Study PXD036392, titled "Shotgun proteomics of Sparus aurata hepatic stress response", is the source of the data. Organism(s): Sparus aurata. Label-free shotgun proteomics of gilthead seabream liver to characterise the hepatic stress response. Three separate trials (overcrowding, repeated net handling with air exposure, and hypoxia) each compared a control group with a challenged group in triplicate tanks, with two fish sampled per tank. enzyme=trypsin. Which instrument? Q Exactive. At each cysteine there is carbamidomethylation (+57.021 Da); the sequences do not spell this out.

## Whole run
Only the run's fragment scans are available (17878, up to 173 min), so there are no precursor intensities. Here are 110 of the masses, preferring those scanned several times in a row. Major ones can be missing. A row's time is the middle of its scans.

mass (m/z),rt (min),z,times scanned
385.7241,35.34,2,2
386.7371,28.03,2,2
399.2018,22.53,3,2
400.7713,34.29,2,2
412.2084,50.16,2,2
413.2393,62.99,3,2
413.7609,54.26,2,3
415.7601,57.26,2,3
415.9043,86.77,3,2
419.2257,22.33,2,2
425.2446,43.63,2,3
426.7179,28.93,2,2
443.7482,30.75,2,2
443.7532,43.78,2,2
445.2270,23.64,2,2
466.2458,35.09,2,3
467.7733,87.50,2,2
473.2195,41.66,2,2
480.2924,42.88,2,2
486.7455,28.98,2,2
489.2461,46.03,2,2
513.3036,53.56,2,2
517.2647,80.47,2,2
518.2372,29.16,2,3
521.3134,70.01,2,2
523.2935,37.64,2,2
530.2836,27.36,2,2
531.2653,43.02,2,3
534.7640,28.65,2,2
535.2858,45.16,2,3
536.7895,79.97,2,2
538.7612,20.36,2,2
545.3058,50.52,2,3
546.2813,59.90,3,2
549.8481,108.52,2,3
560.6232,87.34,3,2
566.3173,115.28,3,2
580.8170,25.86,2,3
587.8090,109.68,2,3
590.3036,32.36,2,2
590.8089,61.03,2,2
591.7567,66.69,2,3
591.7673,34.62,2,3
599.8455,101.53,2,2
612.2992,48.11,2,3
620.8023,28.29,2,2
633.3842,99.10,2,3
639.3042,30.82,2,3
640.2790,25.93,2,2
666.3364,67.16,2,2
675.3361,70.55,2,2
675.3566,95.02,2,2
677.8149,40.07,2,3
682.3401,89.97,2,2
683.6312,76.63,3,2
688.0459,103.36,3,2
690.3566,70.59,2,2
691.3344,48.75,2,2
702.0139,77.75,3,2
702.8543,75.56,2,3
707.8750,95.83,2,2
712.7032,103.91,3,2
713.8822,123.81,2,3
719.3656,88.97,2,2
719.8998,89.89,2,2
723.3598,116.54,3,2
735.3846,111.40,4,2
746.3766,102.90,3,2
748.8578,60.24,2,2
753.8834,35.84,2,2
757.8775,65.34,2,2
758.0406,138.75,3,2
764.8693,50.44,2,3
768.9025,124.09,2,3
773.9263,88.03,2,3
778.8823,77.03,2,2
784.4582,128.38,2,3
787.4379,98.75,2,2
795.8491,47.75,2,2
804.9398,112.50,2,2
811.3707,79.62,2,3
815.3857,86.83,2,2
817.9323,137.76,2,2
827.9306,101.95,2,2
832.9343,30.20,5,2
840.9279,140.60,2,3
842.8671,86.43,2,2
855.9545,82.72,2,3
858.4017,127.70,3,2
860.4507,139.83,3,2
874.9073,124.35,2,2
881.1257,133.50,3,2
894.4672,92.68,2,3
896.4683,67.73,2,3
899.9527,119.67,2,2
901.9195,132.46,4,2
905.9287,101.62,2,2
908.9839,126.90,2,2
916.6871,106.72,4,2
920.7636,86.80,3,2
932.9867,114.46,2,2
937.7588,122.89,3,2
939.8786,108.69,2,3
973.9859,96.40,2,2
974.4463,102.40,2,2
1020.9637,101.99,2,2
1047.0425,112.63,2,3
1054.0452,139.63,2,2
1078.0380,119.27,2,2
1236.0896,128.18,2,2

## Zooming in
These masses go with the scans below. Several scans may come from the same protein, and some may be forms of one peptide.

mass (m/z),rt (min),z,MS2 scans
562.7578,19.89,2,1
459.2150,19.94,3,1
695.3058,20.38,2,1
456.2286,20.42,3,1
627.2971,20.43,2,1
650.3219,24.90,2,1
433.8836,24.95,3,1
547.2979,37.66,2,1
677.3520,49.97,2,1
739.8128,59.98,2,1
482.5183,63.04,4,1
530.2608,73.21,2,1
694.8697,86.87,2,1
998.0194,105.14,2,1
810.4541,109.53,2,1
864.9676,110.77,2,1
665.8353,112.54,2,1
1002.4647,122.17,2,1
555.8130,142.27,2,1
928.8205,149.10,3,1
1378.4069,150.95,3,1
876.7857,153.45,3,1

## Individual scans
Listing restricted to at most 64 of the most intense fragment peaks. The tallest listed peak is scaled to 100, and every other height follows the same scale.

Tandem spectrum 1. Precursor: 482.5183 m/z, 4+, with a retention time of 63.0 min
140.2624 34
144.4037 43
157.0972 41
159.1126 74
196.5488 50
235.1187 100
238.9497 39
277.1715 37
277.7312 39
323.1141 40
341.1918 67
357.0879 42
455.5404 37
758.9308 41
Candidate: GVISVPHGIQQTLQQHGK
Confidence: 60%
Annotation: 157.0972 (b(2)) | 341.1918 (y(3))

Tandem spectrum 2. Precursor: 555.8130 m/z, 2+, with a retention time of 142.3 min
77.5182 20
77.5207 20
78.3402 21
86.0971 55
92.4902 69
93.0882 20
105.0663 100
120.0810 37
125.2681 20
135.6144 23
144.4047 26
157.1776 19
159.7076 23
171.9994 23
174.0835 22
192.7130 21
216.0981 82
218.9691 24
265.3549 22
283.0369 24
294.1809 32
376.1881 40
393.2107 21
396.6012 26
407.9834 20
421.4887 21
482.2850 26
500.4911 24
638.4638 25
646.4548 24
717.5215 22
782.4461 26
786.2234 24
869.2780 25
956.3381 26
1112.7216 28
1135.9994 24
Candidate: SQILDFLFK
Confidence: 35%
Annotation: 86.0971 (imm(L/I)) | 120.0810 (imm(F)) | 216.0981 (b(2)) | 294.1809 (y(2)) | 376.1881 (LDF internal) | 782.4461 (y(6))

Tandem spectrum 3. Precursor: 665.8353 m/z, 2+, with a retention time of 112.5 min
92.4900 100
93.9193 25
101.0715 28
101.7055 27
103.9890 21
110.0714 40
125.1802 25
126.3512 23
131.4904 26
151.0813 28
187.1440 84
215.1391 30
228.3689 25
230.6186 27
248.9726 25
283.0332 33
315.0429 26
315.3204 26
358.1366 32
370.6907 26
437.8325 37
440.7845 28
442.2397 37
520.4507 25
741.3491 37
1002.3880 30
Candidate: TLVEFAAGLAHDS
Confidence: 90%
Annotation: 110.0714 (imm(H)) | 187.1440 (a(2)) | 215.1391 (b(2)) | 358.1366 (y(3)) | 741.3491 (y(8))

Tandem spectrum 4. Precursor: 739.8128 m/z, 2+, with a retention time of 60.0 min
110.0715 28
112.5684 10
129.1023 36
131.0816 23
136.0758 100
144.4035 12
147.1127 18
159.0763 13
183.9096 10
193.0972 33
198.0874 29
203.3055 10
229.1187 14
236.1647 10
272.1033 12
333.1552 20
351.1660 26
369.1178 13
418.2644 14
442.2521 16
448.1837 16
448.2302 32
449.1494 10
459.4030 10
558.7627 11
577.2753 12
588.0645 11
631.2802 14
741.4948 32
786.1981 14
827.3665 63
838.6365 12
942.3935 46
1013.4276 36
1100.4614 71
Candidate: GTGYSADSYEWSR
Confidence: 99%
Annotation: 131.0816 (a(2)) | 136.0758 (imm(Y)) | 159.0763 (b(2)) | 198.0874 (b(3)-H2O) | 448.1837 (b(5)-H2O) | 448.2302 (y(3)) | 577.2753 (y(4)) | 827.3665 (y(6)) | 942.3935 (y(7)) | 1013.4276 (y(8)) | 1100.4614 (y(9))

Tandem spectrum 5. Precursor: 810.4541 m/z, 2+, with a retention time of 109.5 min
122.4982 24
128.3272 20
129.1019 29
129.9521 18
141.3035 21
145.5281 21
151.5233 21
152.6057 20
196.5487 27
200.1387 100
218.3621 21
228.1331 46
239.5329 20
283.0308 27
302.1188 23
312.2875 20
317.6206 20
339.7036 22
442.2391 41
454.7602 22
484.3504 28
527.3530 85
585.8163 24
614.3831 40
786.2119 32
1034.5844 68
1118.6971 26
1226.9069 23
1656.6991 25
Candidate: NITSAVFTTASPIIGK
Confidence: 90%
Annotation: 129.1019 (y(1)-H2O) | 200.1387 (a(2)) | 228.1331 (b(2)) | 527.3530 (y(5)) | 614.3831 (y(6)) | 1034.5844 (y(10))

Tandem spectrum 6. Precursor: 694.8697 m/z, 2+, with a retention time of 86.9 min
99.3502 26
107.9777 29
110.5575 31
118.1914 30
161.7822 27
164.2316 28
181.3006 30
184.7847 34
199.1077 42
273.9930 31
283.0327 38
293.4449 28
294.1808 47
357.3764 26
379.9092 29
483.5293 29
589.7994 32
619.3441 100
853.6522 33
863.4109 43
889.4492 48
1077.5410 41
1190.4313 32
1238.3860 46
Candidate: ITPTIEDPEVFK
Confidence: 90%
Annotation: 294.1808 (y(2)) | 619.3441 (y(5)) | 863.4109 (y(7)) | 1077.5410 (y(9))

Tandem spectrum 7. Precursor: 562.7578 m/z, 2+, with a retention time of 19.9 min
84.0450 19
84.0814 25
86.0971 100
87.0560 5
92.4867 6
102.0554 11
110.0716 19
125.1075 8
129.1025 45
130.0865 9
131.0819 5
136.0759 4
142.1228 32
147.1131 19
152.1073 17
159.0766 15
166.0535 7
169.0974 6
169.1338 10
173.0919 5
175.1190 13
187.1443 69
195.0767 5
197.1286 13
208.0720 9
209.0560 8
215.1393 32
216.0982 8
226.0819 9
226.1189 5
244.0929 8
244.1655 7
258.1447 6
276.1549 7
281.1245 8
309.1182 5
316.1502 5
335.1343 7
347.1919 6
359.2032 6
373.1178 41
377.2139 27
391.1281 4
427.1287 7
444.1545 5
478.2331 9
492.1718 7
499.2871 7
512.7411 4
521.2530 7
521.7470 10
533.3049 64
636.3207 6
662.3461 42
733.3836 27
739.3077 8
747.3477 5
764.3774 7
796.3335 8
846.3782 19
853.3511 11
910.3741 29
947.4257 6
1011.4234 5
Candidate: LTGGGGGM[+15.9949]MAEK
Confidence: 90%
Runners-up: LTGGGGGMM[+15.9949]AEK (confidence 5%)
Too few site-determining ions to place the modification firmly.
Annotation under the best match: 84.0450 (imm(E-H2O)) | 84.0814 (imm(K-NH3)) | 86.0971 (imm(L/I)) | 102.0554 (imm(E)) | 129.1025 (y(1)-H2O) | 130.0865 (y(1)-NH3) | 147.1131 (y(1)) | 187.1443 (a(2)) | 197.1286 (b(2)-H2O) | 215.1393 (b(2)) | 216.0982 (TGG internal) | 244.1655 (a(3)) | 258.1447 (y(2)-H2O) | 276.1549 (y(2)) | 347.1919 (y(3)) | 478.2331 (y(4)) | 739.3077 (y(7)) | 796.3335 (y(8)) | 846.3782 (y(10)-CH4SO) | 853.3511 (y(9)) | 910.3741 (y(10)) | 947.4257 (y(11)-CH4SO) | 1011.4234 (y(11))

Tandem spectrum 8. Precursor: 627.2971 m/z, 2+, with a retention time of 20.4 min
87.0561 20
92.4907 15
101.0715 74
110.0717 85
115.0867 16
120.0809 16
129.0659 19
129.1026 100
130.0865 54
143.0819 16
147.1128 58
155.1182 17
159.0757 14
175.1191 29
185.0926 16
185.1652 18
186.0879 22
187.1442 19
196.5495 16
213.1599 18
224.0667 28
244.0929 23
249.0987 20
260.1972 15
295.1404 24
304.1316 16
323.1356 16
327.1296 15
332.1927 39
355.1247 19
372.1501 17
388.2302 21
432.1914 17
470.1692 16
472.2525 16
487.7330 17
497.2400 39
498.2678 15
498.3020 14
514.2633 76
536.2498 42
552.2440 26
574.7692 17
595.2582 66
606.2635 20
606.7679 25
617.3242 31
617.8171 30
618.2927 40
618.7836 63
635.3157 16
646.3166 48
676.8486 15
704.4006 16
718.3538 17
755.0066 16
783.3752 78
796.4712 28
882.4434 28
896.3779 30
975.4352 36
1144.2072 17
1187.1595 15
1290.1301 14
Candidate: QDQVHEEVNR
Confidence: 99%
Annotation: 87.0561 (imm(N)) | 101.0715 (a(1)) | 110.0717 (imm(H)) | 175.1191 (y(1)) | 244.0929 (b(2)) | 355.1247 (b(3)-NH3) | 372.1501 (b(3)) | 388.2302 (y(3)) | 497.2400 (y(8)-NH3 2+) | 618.2927 (precursor-H2O 2+) | 618.7836 (precursor-NH3 2+) | 646.3166 (y(5)) | 783.3752 (y(6)) | 882.4434 (y(7))

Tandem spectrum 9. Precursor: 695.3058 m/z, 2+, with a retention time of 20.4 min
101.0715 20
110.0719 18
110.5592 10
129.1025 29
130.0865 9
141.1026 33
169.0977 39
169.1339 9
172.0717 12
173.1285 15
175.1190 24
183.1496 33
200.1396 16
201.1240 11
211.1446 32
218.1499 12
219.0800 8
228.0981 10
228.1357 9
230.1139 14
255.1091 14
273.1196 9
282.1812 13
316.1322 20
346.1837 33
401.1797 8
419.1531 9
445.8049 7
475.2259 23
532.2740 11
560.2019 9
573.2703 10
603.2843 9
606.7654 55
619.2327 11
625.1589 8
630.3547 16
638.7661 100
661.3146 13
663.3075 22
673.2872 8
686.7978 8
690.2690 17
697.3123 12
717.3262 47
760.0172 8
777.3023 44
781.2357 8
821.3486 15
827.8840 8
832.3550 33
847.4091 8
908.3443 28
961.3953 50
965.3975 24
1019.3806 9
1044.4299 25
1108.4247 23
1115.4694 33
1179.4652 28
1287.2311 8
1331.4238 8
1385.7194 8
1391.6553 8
Candidate: LPAM[+15.9949]EDNQEGNR
Confidence: 99%
Annotation: 101.0715 (imm(Q)) | 175.1190 (y(1)) | 183.1496 (a(2)) | 211.1446 (b(2)) | 282.1812 (b(3)) | 316.1322 (PAM[+15.9949] internal) | 346.1837 (y(3)) | 475.2259 (y(4)) | 560.2019 (PAM[+15.9949]ED internal) | 603.2843 (y(5)) | 606.7654 (y(11)-CH4SO 2+) | 638.7661 (y(11) 2+) | 663.3075 (precursor-CH4SO 2+) | 673.2872 (b(6)) | 686.7978 (precursor-NH3 2+) | 717.3262 (y(6)) | 832.3550 (y(7)) | 961.3953 (y(8)) | 1044.4299 (b(9)) | 1108.4247 (y(9)) | 1115.4694 (y(10)-CH4SO) | 1179.4652 (y(10))

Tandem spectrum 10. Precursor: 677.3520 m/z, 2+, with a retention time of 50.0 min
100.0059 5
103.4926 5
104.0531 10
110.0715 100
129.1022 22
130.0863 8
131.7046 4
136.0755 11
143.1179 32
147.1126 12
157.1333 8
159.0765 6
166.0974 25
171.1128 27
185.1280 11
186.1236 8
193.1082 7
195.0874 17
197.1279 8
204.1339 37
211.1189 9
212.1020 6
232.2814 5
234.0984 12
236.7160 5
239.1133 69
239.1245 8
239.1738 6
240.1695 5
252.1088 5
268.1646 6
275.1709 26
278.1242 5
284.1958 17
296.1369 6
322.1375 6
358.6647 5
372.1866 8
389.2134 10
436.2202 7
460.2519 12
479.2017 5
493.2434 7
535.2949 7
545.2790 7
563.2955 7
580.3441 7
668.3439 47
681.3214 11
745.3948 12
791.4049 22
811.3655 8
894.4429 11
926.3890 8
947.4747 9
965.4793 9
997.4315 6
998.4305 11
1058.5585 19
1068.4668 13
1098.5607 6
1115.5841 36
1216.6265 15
Candidate: HTGPGILSMANAGK
Confidence: 99%
Annotation: 104.0531 (imm(M)) | 110.0715 (imm(H)) | 129.1022 (y(1)-H2O) | 130.0863 (y(1)-NH3) | 147.1126 (y(1)) | 159.0765 (TG internal) | 186.1236 (y(2)-H2O) | 204.1339 (y(2)) | 211.1189 (a(2)) | 212.1020 (GPG internal) | 239.1133 (b(2)) | 268.1646 (PGI internal) | 275.1709 (y(3)) | 278.1242 (b(3)-H2O) | 296.1369 (b(3)) | 372.1866 (y(4)-NH3) | 389.2134 (y(4)) | 460.2519 (y(5)) | 535.2949 (a(6)) | 545.2790 (b(6)-H2O) | 563.2955 (b(6)) | 668.3439 (precursor-H2O 2+) | 745.3948 (b(8)-H2O) | 791.4049 (y(8)) | 894.4429 (b(9)) | 947.4747 (b(10)-H2O) | 965.4793 (b(10)) | 1058.5585 (y(11)) | 1098.5607 (y(12)-NH3) | 1115.5841 (y(12)) | 1216.6265 (y(13))
Apparently also in the isolation window: GILAADESTGTMGK, 2+, precursor 675.83. Ions: 171.1128 (b(2)) | 284.1958 (b(3)) | 436.2202 (y(4)) | 493.2434 (y(5)) | 681.3214 (y(7))

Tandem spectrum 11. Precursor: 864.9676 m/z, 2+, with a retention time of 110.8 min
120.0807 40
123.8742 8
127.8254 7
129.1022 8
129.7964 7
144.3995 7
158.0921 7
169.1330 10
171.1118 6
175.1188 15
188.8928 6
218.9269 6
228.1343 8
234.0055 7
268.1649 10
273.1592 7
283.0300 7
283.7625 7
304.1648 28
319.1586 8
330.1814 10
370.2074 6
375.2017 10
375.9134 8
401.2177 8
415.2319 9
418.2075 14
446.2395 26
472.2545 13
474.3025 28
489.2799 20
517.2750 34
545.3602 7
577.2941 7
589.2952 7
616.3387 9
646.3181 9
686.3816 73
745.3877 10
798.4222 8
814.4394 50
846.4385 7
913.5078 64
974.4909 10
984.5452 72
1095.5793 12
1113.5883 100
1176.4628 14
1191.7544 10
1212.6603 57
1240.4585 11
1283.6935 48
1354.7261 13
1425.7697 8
Candidate: GVFAAAVEAVQPDTVVR
Confidence: 99%
Annotation: 120.0807 (imm(F)) | 129.1022 (a(2)) | 158.0921 (y(1)-NH3) | 171.1118 (AV internal) | 175.1188 (y(1)) | 228.1343 (VQ internal) | 304.1648 (b(3)) | 375.2017 (b(4)) | 446.2395 (b(5)) | 474.3025 (y(4)) | 489.2799 (a(6)) | 517.2750 (b(6)) | 616.3387 (b(7)) | 686.3816 (y(6)) | 745.3877 (b(8)) | 814.4394 (y(7)) | 913.5078 (y(8)) | 984.5452 (y(9)) | 1095.5793 (y(10)-H2O) | 1113.5883 (y(10)) | 1212.6603 (y(11)) | 1283.6935 (y(12)) | 1354.7261 (y(13)) | 1425.7697 (y(14))

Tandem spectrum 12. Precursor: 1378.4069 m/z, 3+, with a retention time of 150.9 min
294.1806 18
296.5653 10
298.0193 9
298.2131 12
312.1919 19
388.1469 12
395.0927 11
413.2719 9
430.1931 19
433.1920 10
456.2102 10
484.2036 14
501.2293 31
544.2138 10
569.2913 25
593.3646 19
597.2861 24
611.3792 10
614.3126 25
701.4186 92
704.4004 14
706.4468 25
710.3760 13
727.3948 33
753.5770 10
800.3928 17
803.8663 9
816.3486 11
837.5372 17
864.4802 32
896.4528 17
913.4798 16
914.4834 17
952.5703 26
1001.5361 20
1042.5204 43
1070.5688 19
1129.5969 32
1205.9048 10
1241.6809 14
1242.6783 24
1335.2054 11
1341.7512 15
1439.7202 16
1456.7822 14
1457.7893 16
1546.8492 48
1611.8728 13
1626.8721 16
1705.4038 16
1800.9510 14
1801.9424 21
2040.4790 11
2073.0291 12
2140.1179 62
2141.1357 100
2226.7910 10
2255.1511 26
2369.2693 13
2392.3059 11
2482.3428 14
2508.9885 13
Candidate: IIASDNLWEPITLSVLLDPELSSAVDVIGAHYPGTVTVK
Confidence: 90%
Annotation: 294.1806 (PIT-H2O internal) | 298.2131 (b(3)) | 312.1919 (PIT internal) | 388.1469 (ASDN internal) | 413.2719 (LSVL internal) | 430.1931 (SDNL internal) | 597.2861 (b(6)-NH3) | 611.3792 (PITLSV internal) | 614.3126 (b(6)) | 701.4186 (y(7)) | 710.3760 (b(7)-NH3) | 727.3948 (b(7)) | 864.4802 (y(8)) | 896.4528 (b(8)-NH3) | 913.4798 (b(8)) | 914.4834 (b(8) iso1) | 1001.5361 (y(9)) | 1042.5204 (b(9)) | 1070.5688 (y(21) 2+) | 1129.5969 (y(11)) | 1242.6783 (y(12)) | 1341.7512 (y(13)) | 1456.7822 (y(14)) | 1457.7893 (y(14) iso1) | 1626.8721 (y(16)) | 1800.9510 (y(18)) | 1801.9424 (y(18) iso1) | 2140.1179 (y(21)) | 2141.1357 (y(21) iso1) | 2255.1511 (y(22))

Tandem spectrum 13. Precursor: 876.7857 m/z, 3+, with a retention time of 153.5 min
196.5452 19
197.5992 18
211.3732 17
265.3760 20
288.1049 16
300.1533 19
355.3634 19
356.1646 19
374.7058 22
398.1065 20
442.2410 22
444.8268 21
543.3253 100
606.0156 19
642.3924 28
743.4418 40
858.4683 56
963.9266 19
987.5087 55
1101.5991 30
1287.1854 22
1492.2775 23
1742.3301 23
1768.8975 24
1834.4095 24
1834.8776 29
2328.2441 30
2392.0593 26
Candidate: EMLDALGLESIDQLIEDTVPASIR
Confidence: 60%
Annotation: 300.1533 (LDA internal) | 356.1646 (b(3)-H2O) | 543.3253 (y(5)) | 642.3924 (y(6)) | 743.4418 (y(7)) | 858.4683 (y(8)) | 987.5087 (y(9)) | 1768.8975 (y(16)-NH3)

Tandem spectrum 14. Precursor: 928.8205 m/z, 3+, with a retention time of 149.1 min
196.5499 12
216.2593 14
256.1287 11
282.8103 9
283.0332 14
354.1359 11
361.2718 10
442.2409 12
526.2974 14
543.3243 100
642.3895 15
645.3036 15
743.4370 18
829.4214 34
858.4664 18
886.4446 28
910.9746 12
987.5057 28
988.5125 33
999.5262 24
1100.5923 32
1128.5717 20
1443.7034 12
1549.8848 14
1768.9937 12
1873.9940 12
Candidate: REMLDALGLESIDQLIEDTVPASIR
Confidence: 99%
Annotation: 256.1287 (PAS internal) | 526.2974 (y(5)-NH3) | 543.3243 (y(5)) | 642.3895 (y(6)) | 645.3036 (b(5)) | 743.4370 (y(7)) | 829.4214 (b(7)) | 858.4664 (y(8)) | 886.4446 (b(8)) | 987.5057 (y(9)) | 988.5125 (y(9) iso1) | 999.5262 (b(9)) | 1100.5923 (y(10)) | 1128.5717 (b(10)) | 1443.7034 (b(13))

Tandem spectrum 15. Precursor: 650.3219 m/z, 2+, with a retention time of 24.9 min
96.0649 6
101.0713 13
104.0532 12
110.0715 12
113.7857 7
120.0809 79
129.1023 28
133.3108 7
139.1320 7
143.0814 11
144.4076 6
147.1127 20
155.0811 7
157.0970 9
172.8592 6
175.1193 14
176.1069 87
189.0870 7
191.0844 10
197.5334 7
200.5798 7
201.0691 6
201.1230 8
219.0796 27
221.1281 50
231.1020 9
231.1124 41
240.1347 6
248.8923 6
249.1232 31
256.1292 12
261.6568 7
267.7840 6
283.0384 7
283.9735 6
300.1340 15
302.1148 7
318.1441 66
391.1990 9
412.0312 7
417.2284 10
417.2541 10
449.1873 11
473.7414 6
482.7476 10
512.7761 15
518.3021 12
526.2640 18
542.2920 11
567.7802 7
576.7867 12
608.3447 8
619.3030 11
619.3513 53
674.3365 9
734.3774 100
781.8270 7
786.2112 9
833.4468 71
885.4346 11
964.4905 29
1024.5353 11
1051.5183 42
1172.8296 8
Candidate: FTSMVDTTNKR
Confidence: 99%
Annotation: 104.0532 (imm(M)) | 120.0809 (imm(F)) | 175.1193 (y(1)) | 189.0870 (TS internal) | 191.0844 (SM-CO internal) | 201.0691 (SM-H2O internal) | 219.0796 (SM internal) | 221.1281 (a(2)) | 231.1124 (b(2)-H2O) | 249.1232 (b(2)) | 318.1441 (b(3)-H2O) | 417.2284 (y(7) 2+) | 417.2541 (y(3)) | 449.1873 (b(4)-H2O) | 473.7414 (y(8)-H2O 2+) | 482.7476 (y(8) 2+) | 518.3021 (y(4)) | 526.2640 (y(9) 2+) | 567.7802 (y(10)-H2O 2+) | 576.7867 (y(10) 2+) | 619.3513 (y(5)) | 734.3774 (y(6)) | 833.4468 (y(7)) | 964.4905 (y(8)) | 1051.5183 (y(9))

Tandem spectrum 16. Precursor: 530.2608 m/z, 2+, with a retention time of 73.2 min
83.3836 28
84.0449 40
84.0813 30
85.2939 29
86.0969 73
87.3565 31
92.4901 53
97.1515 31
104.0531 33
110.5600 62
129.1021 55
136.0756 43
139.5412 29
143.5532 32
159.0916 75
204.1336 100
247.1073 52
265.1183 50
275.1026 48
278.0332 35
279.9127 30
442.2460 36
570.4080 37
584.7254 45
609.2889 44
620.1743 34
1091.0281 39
Candidate: not identified

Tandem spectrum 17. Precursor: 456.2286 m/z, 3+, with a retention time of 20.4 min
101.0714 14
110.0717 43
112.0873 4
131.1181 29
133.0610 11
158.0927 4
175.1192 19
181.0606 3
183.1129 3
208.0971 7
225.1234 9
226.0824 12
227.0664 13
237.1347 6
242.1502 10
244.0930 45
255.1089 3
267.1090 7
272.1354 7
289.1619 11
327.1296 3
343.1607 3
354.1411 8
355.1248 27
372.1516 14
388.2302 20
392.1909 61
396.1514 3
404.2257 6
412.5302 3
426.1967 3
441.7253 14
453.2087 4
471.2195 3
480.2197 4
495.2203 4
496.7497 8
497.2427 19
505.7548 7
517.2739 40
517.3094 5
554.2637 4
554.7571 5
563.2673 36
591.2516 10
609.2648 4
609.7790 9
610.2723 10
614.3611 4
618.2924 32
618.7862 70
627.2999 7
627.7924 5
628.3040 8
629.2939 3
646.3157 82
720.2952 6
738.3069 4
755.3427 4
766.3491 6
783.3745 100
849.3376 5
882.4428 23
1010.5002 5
Relative to scan 8, this peptide measures about 113.08 Da heavier. The peaks in common include scan 8's y(1), y(3), y(5), y(6) and y(7).
Candidate: IQDQVHEEVNR
Confidence: 99%
Annotation: 101.0714 (imm(Q)) | 110.0717 (imm(H)) | 112.0873 (imm(R-NH3)) | 158.0927 (y(1)-NH3) | 175.1192 (y(1)) | 225.1234 (b(2)-NH3) | 237.1347 (VH internal) | 242.1502 (b(2)) | 244.0930 (QD internal) | 267.1090 (HE internal) | 272.1354 (y(2)-NH3) | 289.1619 (y(2)) | 343.1607 (DQV internal) | 372.1516 (QDQ internal) | 388.2302 (y(3)) | 392.1909 (y(6) 2+) | 396.1514 (HEE internal) | 441.7253 (y(7) 2+) | 471.2195 (QDQV internal) | 480.2197 (DQVH internal) | 495.2203 (VHEE internal) | 496.7497 (y(8)-H2O 2+) | 497.2427 (y(8)-NH3 2+) | 505.7548 (y(8) 2+) | 517.2739 (y(4)) | 554.2637 (y(9)-H2O 2+) | 554.7571 (y(9)-NH3 2+) | 563.2673 (y(9) 2+) | 618.2924 (y(10)-H2O 2+) | 618.7862 (y(10)-NH3 2+) | 627.2999 (y(10) 2+) | 628.3040 (y(5)-H2O) | 629.2939 (y(5)-NH3) | 646.3157 (y(5)) | 766.3491 (y(6)-NH3) | 783.3745 (y(6)) | 882.4428 (y(7)) | 1010.5002 (y(8))

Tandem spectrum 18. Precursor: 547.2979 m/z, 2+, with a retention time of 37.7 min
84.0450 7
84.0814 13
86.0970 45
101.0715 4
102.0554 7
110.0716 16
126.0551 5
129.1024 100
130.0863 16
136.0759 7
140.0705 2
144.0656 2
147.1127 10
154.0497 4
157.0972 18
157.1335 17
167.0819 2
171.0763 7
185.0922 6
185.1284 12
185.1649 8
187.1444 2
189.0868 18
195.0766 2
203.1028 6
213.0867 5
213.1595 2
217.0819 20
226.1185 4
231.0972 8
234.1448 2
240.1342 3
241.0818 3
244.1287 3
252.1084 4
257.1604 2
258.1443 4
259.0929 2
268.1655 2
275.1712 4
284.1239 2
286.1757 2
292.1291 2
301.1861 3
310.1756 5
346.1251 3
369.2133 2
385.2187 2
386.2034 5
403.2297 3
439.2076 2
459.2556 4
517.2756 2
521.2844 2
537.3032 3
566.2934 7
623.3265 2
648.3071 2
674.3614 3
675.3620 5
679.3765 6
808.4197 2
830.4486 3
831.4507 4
Candidate: LATELYQQK
Confidence: 99%
Annotation: 84.0450 (imm(E-H2O)) | 84.0814 (imm(K-NH3)) | 86.0970 (imm(L/I)) | 101.0715 (imm(Q)) | 102.0554 (imm(E)) | 129.1024 (y(1)-H2O) | 130.0863 (y(1)-NH3) | 136.0759 (imm(Y)) | 147.1127 (y(1)) | 157.1335 (a(2)) | 185.1284 (b(2)) | 257.1604 (y(2)-H2O) | 258.1443 (y(2)-NH3) | 268.1655 (b(3)-H2O) | 275.1712 (y(2)) | 286.1757 (b(3)) | 385.2187 (y(3)-H2O) | 386.2034 (y(3)-NH3) | 403.2297 (y(3)) | 566.2934 (y(4)) | 679.3765 (y(5)) | 808.4197 (y(6))

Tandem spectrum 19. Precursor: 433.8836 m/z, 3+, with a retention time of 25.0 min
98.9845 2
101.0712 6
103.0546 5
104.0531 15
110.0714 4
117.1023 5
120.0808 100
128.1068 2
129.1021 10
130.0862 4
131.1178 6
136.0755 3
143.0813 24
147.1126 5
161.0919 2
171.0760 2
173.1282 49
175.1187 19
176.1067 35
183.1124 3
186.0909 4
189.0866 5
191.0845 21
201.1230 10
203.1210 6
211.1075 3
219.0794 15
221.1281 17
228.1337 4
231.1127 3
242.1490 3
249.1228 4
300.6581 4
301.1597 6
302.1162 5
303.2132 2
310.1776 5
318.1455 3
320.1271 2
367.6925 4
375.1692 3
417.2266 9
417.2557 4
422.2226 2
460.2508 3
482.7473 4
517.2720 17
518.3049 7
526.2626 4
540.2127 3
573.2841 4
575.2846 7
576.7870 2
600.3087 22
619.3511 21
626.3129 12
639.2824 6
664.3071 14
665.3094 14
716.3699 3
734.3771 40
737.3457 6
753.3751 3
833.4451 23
The same neutral mass as scan 15, at another charge and at about the same time. Recurring here: that scan's y(4), y(5), y(6), y(7), y(7) 2+, y(8) 2+, y(9) 2+ and y(10) 2+.
Candidate: FTSMVDTTNKR
Confidence: 99%
Annotation: 104.0531 (imm(M)) | 120.0808 (imm(F)) | 161.0919 (TS-CO internal) | 171.0760 (TS-H2O internal) | 175.1187 (y(1)) | 189.0866 (TS internal) | 191.0845 (SM-CO internal) | 219.0794 (SM internal) | 221.1281 (a(2)) | 231.1127 (b(2)-H2O) | 249.1228 (b(2)) | 302.1162 (TSM-H2O internal) | 303.2132 (y(2)) | 310.1776 (y(5) 2+) | 318.1455 (b(3)-H2O) | 320.1271 (TSM internal) | 367.6925 (y(6) 2+) | 417.2266 (y(7) 2+) | 417.2557 (y(3)) | 482.7473 (y(8) 2+) | 518.3049 (y(4)) | 526.2626 (y(9) 2+) | 576.7870 (y(10) 2+) | 619.3511 (y(5)) | 716.3699 (y(6)-H2O) | 734.3771 (y(6)) | 833.4451 (y(7))

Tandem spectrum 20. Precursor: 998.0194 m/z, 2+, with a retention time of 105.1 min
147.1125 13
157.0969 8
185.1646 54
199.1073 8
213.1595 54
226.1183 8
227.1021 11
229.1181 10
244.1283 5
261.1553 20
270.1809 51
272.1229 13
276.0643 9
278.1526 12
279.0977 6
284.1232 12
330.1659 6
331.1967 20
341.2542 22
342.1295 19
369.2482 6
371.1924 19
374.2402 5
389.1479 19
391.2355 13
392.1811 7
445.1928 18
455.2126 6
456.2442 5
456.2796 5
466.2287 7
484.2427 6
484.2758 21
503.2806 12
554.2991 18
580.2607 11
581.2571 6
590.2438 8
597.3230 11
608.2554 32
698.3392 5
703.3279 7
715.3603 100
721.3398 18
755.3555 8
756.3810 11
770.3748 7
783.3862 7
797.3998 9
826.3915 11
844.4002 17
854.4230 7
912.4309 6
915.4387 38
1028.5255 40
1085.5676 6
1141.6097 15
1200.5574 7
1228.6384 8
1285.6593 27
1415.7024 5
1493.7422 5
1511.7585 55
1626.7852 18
Candidate: IVGVDPEGSILAEPDEINK
Confidence: 99%
Annotation: 147.1125 (y(1)) | 157.0969 (VG internal) | 185.1646 (a(2)) | 199.1073 (PE-CO internal) | 213.1595 (b(2)) | 227.1021 (PE internal) | 244.1283 (y(2)-NH3) | 261.1553 (y(2)) | 270.1809 (b(3)) | 272.1229 (GVD internal) | 284.1232 (PEG internal) | 341.2542 (a(4)) | 342.1295 (DPE internal) | 369.2482 (b(4)) | 371.1924 (VGVD internal) | 374.2402 (y(3)) | 455.2126 (PDEI internal) | 456.2796 (a(5)) | 484.2427 (PEGSI internal) | 484.2758 (b(5)) | 503.2806 (y(4)) | 597.3230 (PEGSIL internal) | 698.3392 (y(6)-NH3) | 715.3603 (y(6)) | 756.3810 (y(14) 2+) | 826.3915 (y(7)-H2O) | 844.4002 (y(7)) | 854.4230 (b(9)) | 915.4387 (y(8)) | 1028.5255 (y(9)) | 1141.6097 (y(10)) | 1228.6384 (y(11)) | 1285.6593 (y(12)) | 1493.7422 (y(14)-H2O) | 1511.7585 (y(14)) | 1626.7852 (y(15))

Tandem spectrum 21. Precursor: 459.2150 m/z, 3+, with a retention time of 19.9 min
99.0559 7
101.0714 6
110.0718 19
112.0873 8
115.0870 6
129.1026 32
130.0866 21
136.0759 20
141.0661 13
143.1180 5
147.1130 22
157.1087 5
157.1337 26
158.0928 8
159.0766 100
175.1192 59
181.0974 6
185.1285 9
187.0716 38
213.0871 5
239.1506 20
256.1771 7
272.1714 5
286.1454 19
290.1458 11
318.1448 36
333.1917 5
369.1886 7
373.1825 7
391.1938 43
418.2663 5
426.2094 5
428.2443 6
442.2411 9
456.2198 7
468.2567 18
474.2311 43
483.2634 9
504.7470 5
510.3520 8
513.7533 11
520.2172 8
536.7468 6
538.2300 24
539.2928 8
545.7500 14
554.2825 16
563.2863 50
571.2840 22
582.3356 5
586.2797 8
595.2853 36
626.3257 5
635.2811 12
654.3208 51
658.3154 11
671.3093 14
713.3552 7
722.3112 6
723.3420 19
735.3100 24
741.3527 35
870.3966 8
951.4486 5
Candidate: DAVRPDSPM[+15.9949]TDR
Confidence: 99%
Annotation: 112.0873 (imm(R-NH3)) | 157.1087 (y(1)-H2O) | 158.0928 (y(1)-NH3) | 159.0766 (a(2)) | 175.1192 (y(1)) | 187.0716 (b(2)) | 213.0871 (PD internal) | 256.1771 (VR internal) | 286.1454 (y(5)-CH4SO 2+) | 290.1458 (y(2)) | 318.1448 (y(5) 2+) | 369.1886 (RPD internal) | 373.1825 (y(3)-H2O) | 391.1938 (y(3)) | 442.2411 (b(4)) | 456.2198 (RPDS internal) | 468.2567 (VRPD internal) | 474.2311 (y(4)-CH4SO) | 513.7533 (y(9)-CH4SO 2+) | 520.2172 (y(4)-H2O) | 536.7468 (y(9)-H2O 2+) | 538.2300 (y(4)) | 539.2928 (b(5)) | 545.7500 (y(9) 2+) | 563.2863 (y(10)-CH4SO 2+) | 571.2840 (y(5)-CH4SO) | 586.2797 (y(10)-H2O 2+) | 595.2853 (y(10) 2+) | 626.3257 (a(6)) | 635.2811 (y(5)) | 654.3208 (b(6)) | 658.3154 (y(6)-CH4SO) | 713.3552 (a(7)) | 722.3112 (y(6)) | 723.3420 (b(7)-H2O) | 741.3527 (b(7)) | 870.3966 (y(8)-CH4SO)

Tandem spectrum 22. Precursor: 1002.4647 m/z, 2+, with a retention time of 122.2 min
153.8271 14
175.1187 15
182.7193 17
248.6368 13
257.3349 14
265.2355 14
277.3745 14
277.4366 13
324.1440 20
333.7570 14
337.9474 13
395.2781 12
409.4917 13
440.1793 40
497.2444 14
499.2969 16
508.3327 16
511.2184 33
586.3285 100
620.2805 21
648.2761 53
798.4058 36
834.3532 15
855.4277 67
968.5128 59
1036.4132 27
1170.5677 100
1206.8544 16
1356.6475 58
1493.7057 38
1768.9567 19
Candidate: [+27.9949]-TYFAHWSDLGPDSPQVR
Confidence: 90%
Annotation: 175.1187 (y(1)) | 324.1440 (HW internal) | 440.1793 (b(3)) | 499.2969 (y(4)) | 511.2184 (b(4)) | 586.3285 (y(5)) | 620.2805 (a(5)) | 648.2761 (b(5)) | 798.4058 (y(7)) | 834.3532 (b(6)) | 855.4277 (y(8)) | 968.5128 (y(9)) | 1036.4132 (b(8)) | 1170.5677 (y(11)) | 1356.6475 (y(12)) | 1493.7057 (y(13))

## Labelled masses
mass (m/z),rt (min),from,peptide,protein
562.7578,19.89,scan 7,LTGGGGGM[+15.9949]MAEK (site uncertain),SRP68
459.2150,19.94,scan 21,DAVRPDSPM[+15.9949]TDR,TTC38
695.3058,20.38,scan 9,LPAM[+15.9949]EDNQEGNR,CBS
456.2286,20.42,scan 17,IQDQVHEEVNR,Uncharacterized protein (A0A671X3S2)
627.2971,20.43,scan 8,QDQVHEEVNR,Uncharacterized protein (A0A671X3S2)
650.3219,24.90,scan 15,FTSMVDTTNKR,Uncharacterized protein (A0A671X3S2)
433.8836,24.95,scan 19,FTSMVDTTNKR,Uncharacterized protein (A0A671X3S2)
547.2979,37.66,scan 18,LATELYQQK,GFPT1
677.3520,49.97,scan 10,HTGPGILSMANAGK,Peptidyl-prolyl cis-trans isomerase (A0A671YP63)
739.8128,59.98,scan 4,GTGYSADSYEWSR,AGMAT
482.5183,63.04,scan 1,GVISVPHGIQQTLQQHGK (uncertain),"GLYCTK, if the peptide is right"
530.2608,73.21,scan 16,no label,-
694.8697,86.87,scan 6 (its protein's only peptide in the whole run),ITPTIEDPEVFK,ACSS3 (rests on one peptide)
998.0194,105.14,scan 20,IVGVDPEGSILAEPDEINK,CBS
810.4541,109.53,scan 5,NITSAVFTTASPIIGK,PLIN2
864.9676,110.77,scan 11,GVFAAAVEAVQPDTVVR,GLYCTK
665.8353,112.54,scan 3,TLVEFAAGLAHDS,LAP3
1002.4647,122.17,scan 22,[+27.9949]-TYFAHWSDLGPDSPQVR,Alpha-2 globin (Q19LH2)
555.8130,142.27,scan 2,SQILDFLFK (only a guess),"GALC, if the peptide is right"
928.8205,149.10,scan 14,REMLDALGLESIDQLIEDTVPASIR,GLDC
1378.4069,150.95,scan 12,IIASDNLWEPITLSVLLDPELSSAVDVIGAHYPGTVTVK,GALC
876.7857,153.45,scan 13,EMLDALGLESIDQLIEDTVPASIR (uncertain),"GLDC, if the peptide is right"

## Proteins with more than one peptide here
- Scans 8, 15, 17 and 19: 3 peptides of Uncharacterized protein (LOC115574503, A0A671X3S2). These scans cover residues 209-219 and 335-345 of its 507 residues.
- Scans 9 and 20: 2 peptides of Cystathionine beta-synthase (CBS, A0A671XCX4). These scans cover residues 41-52 and 301-319 of its 597 residues.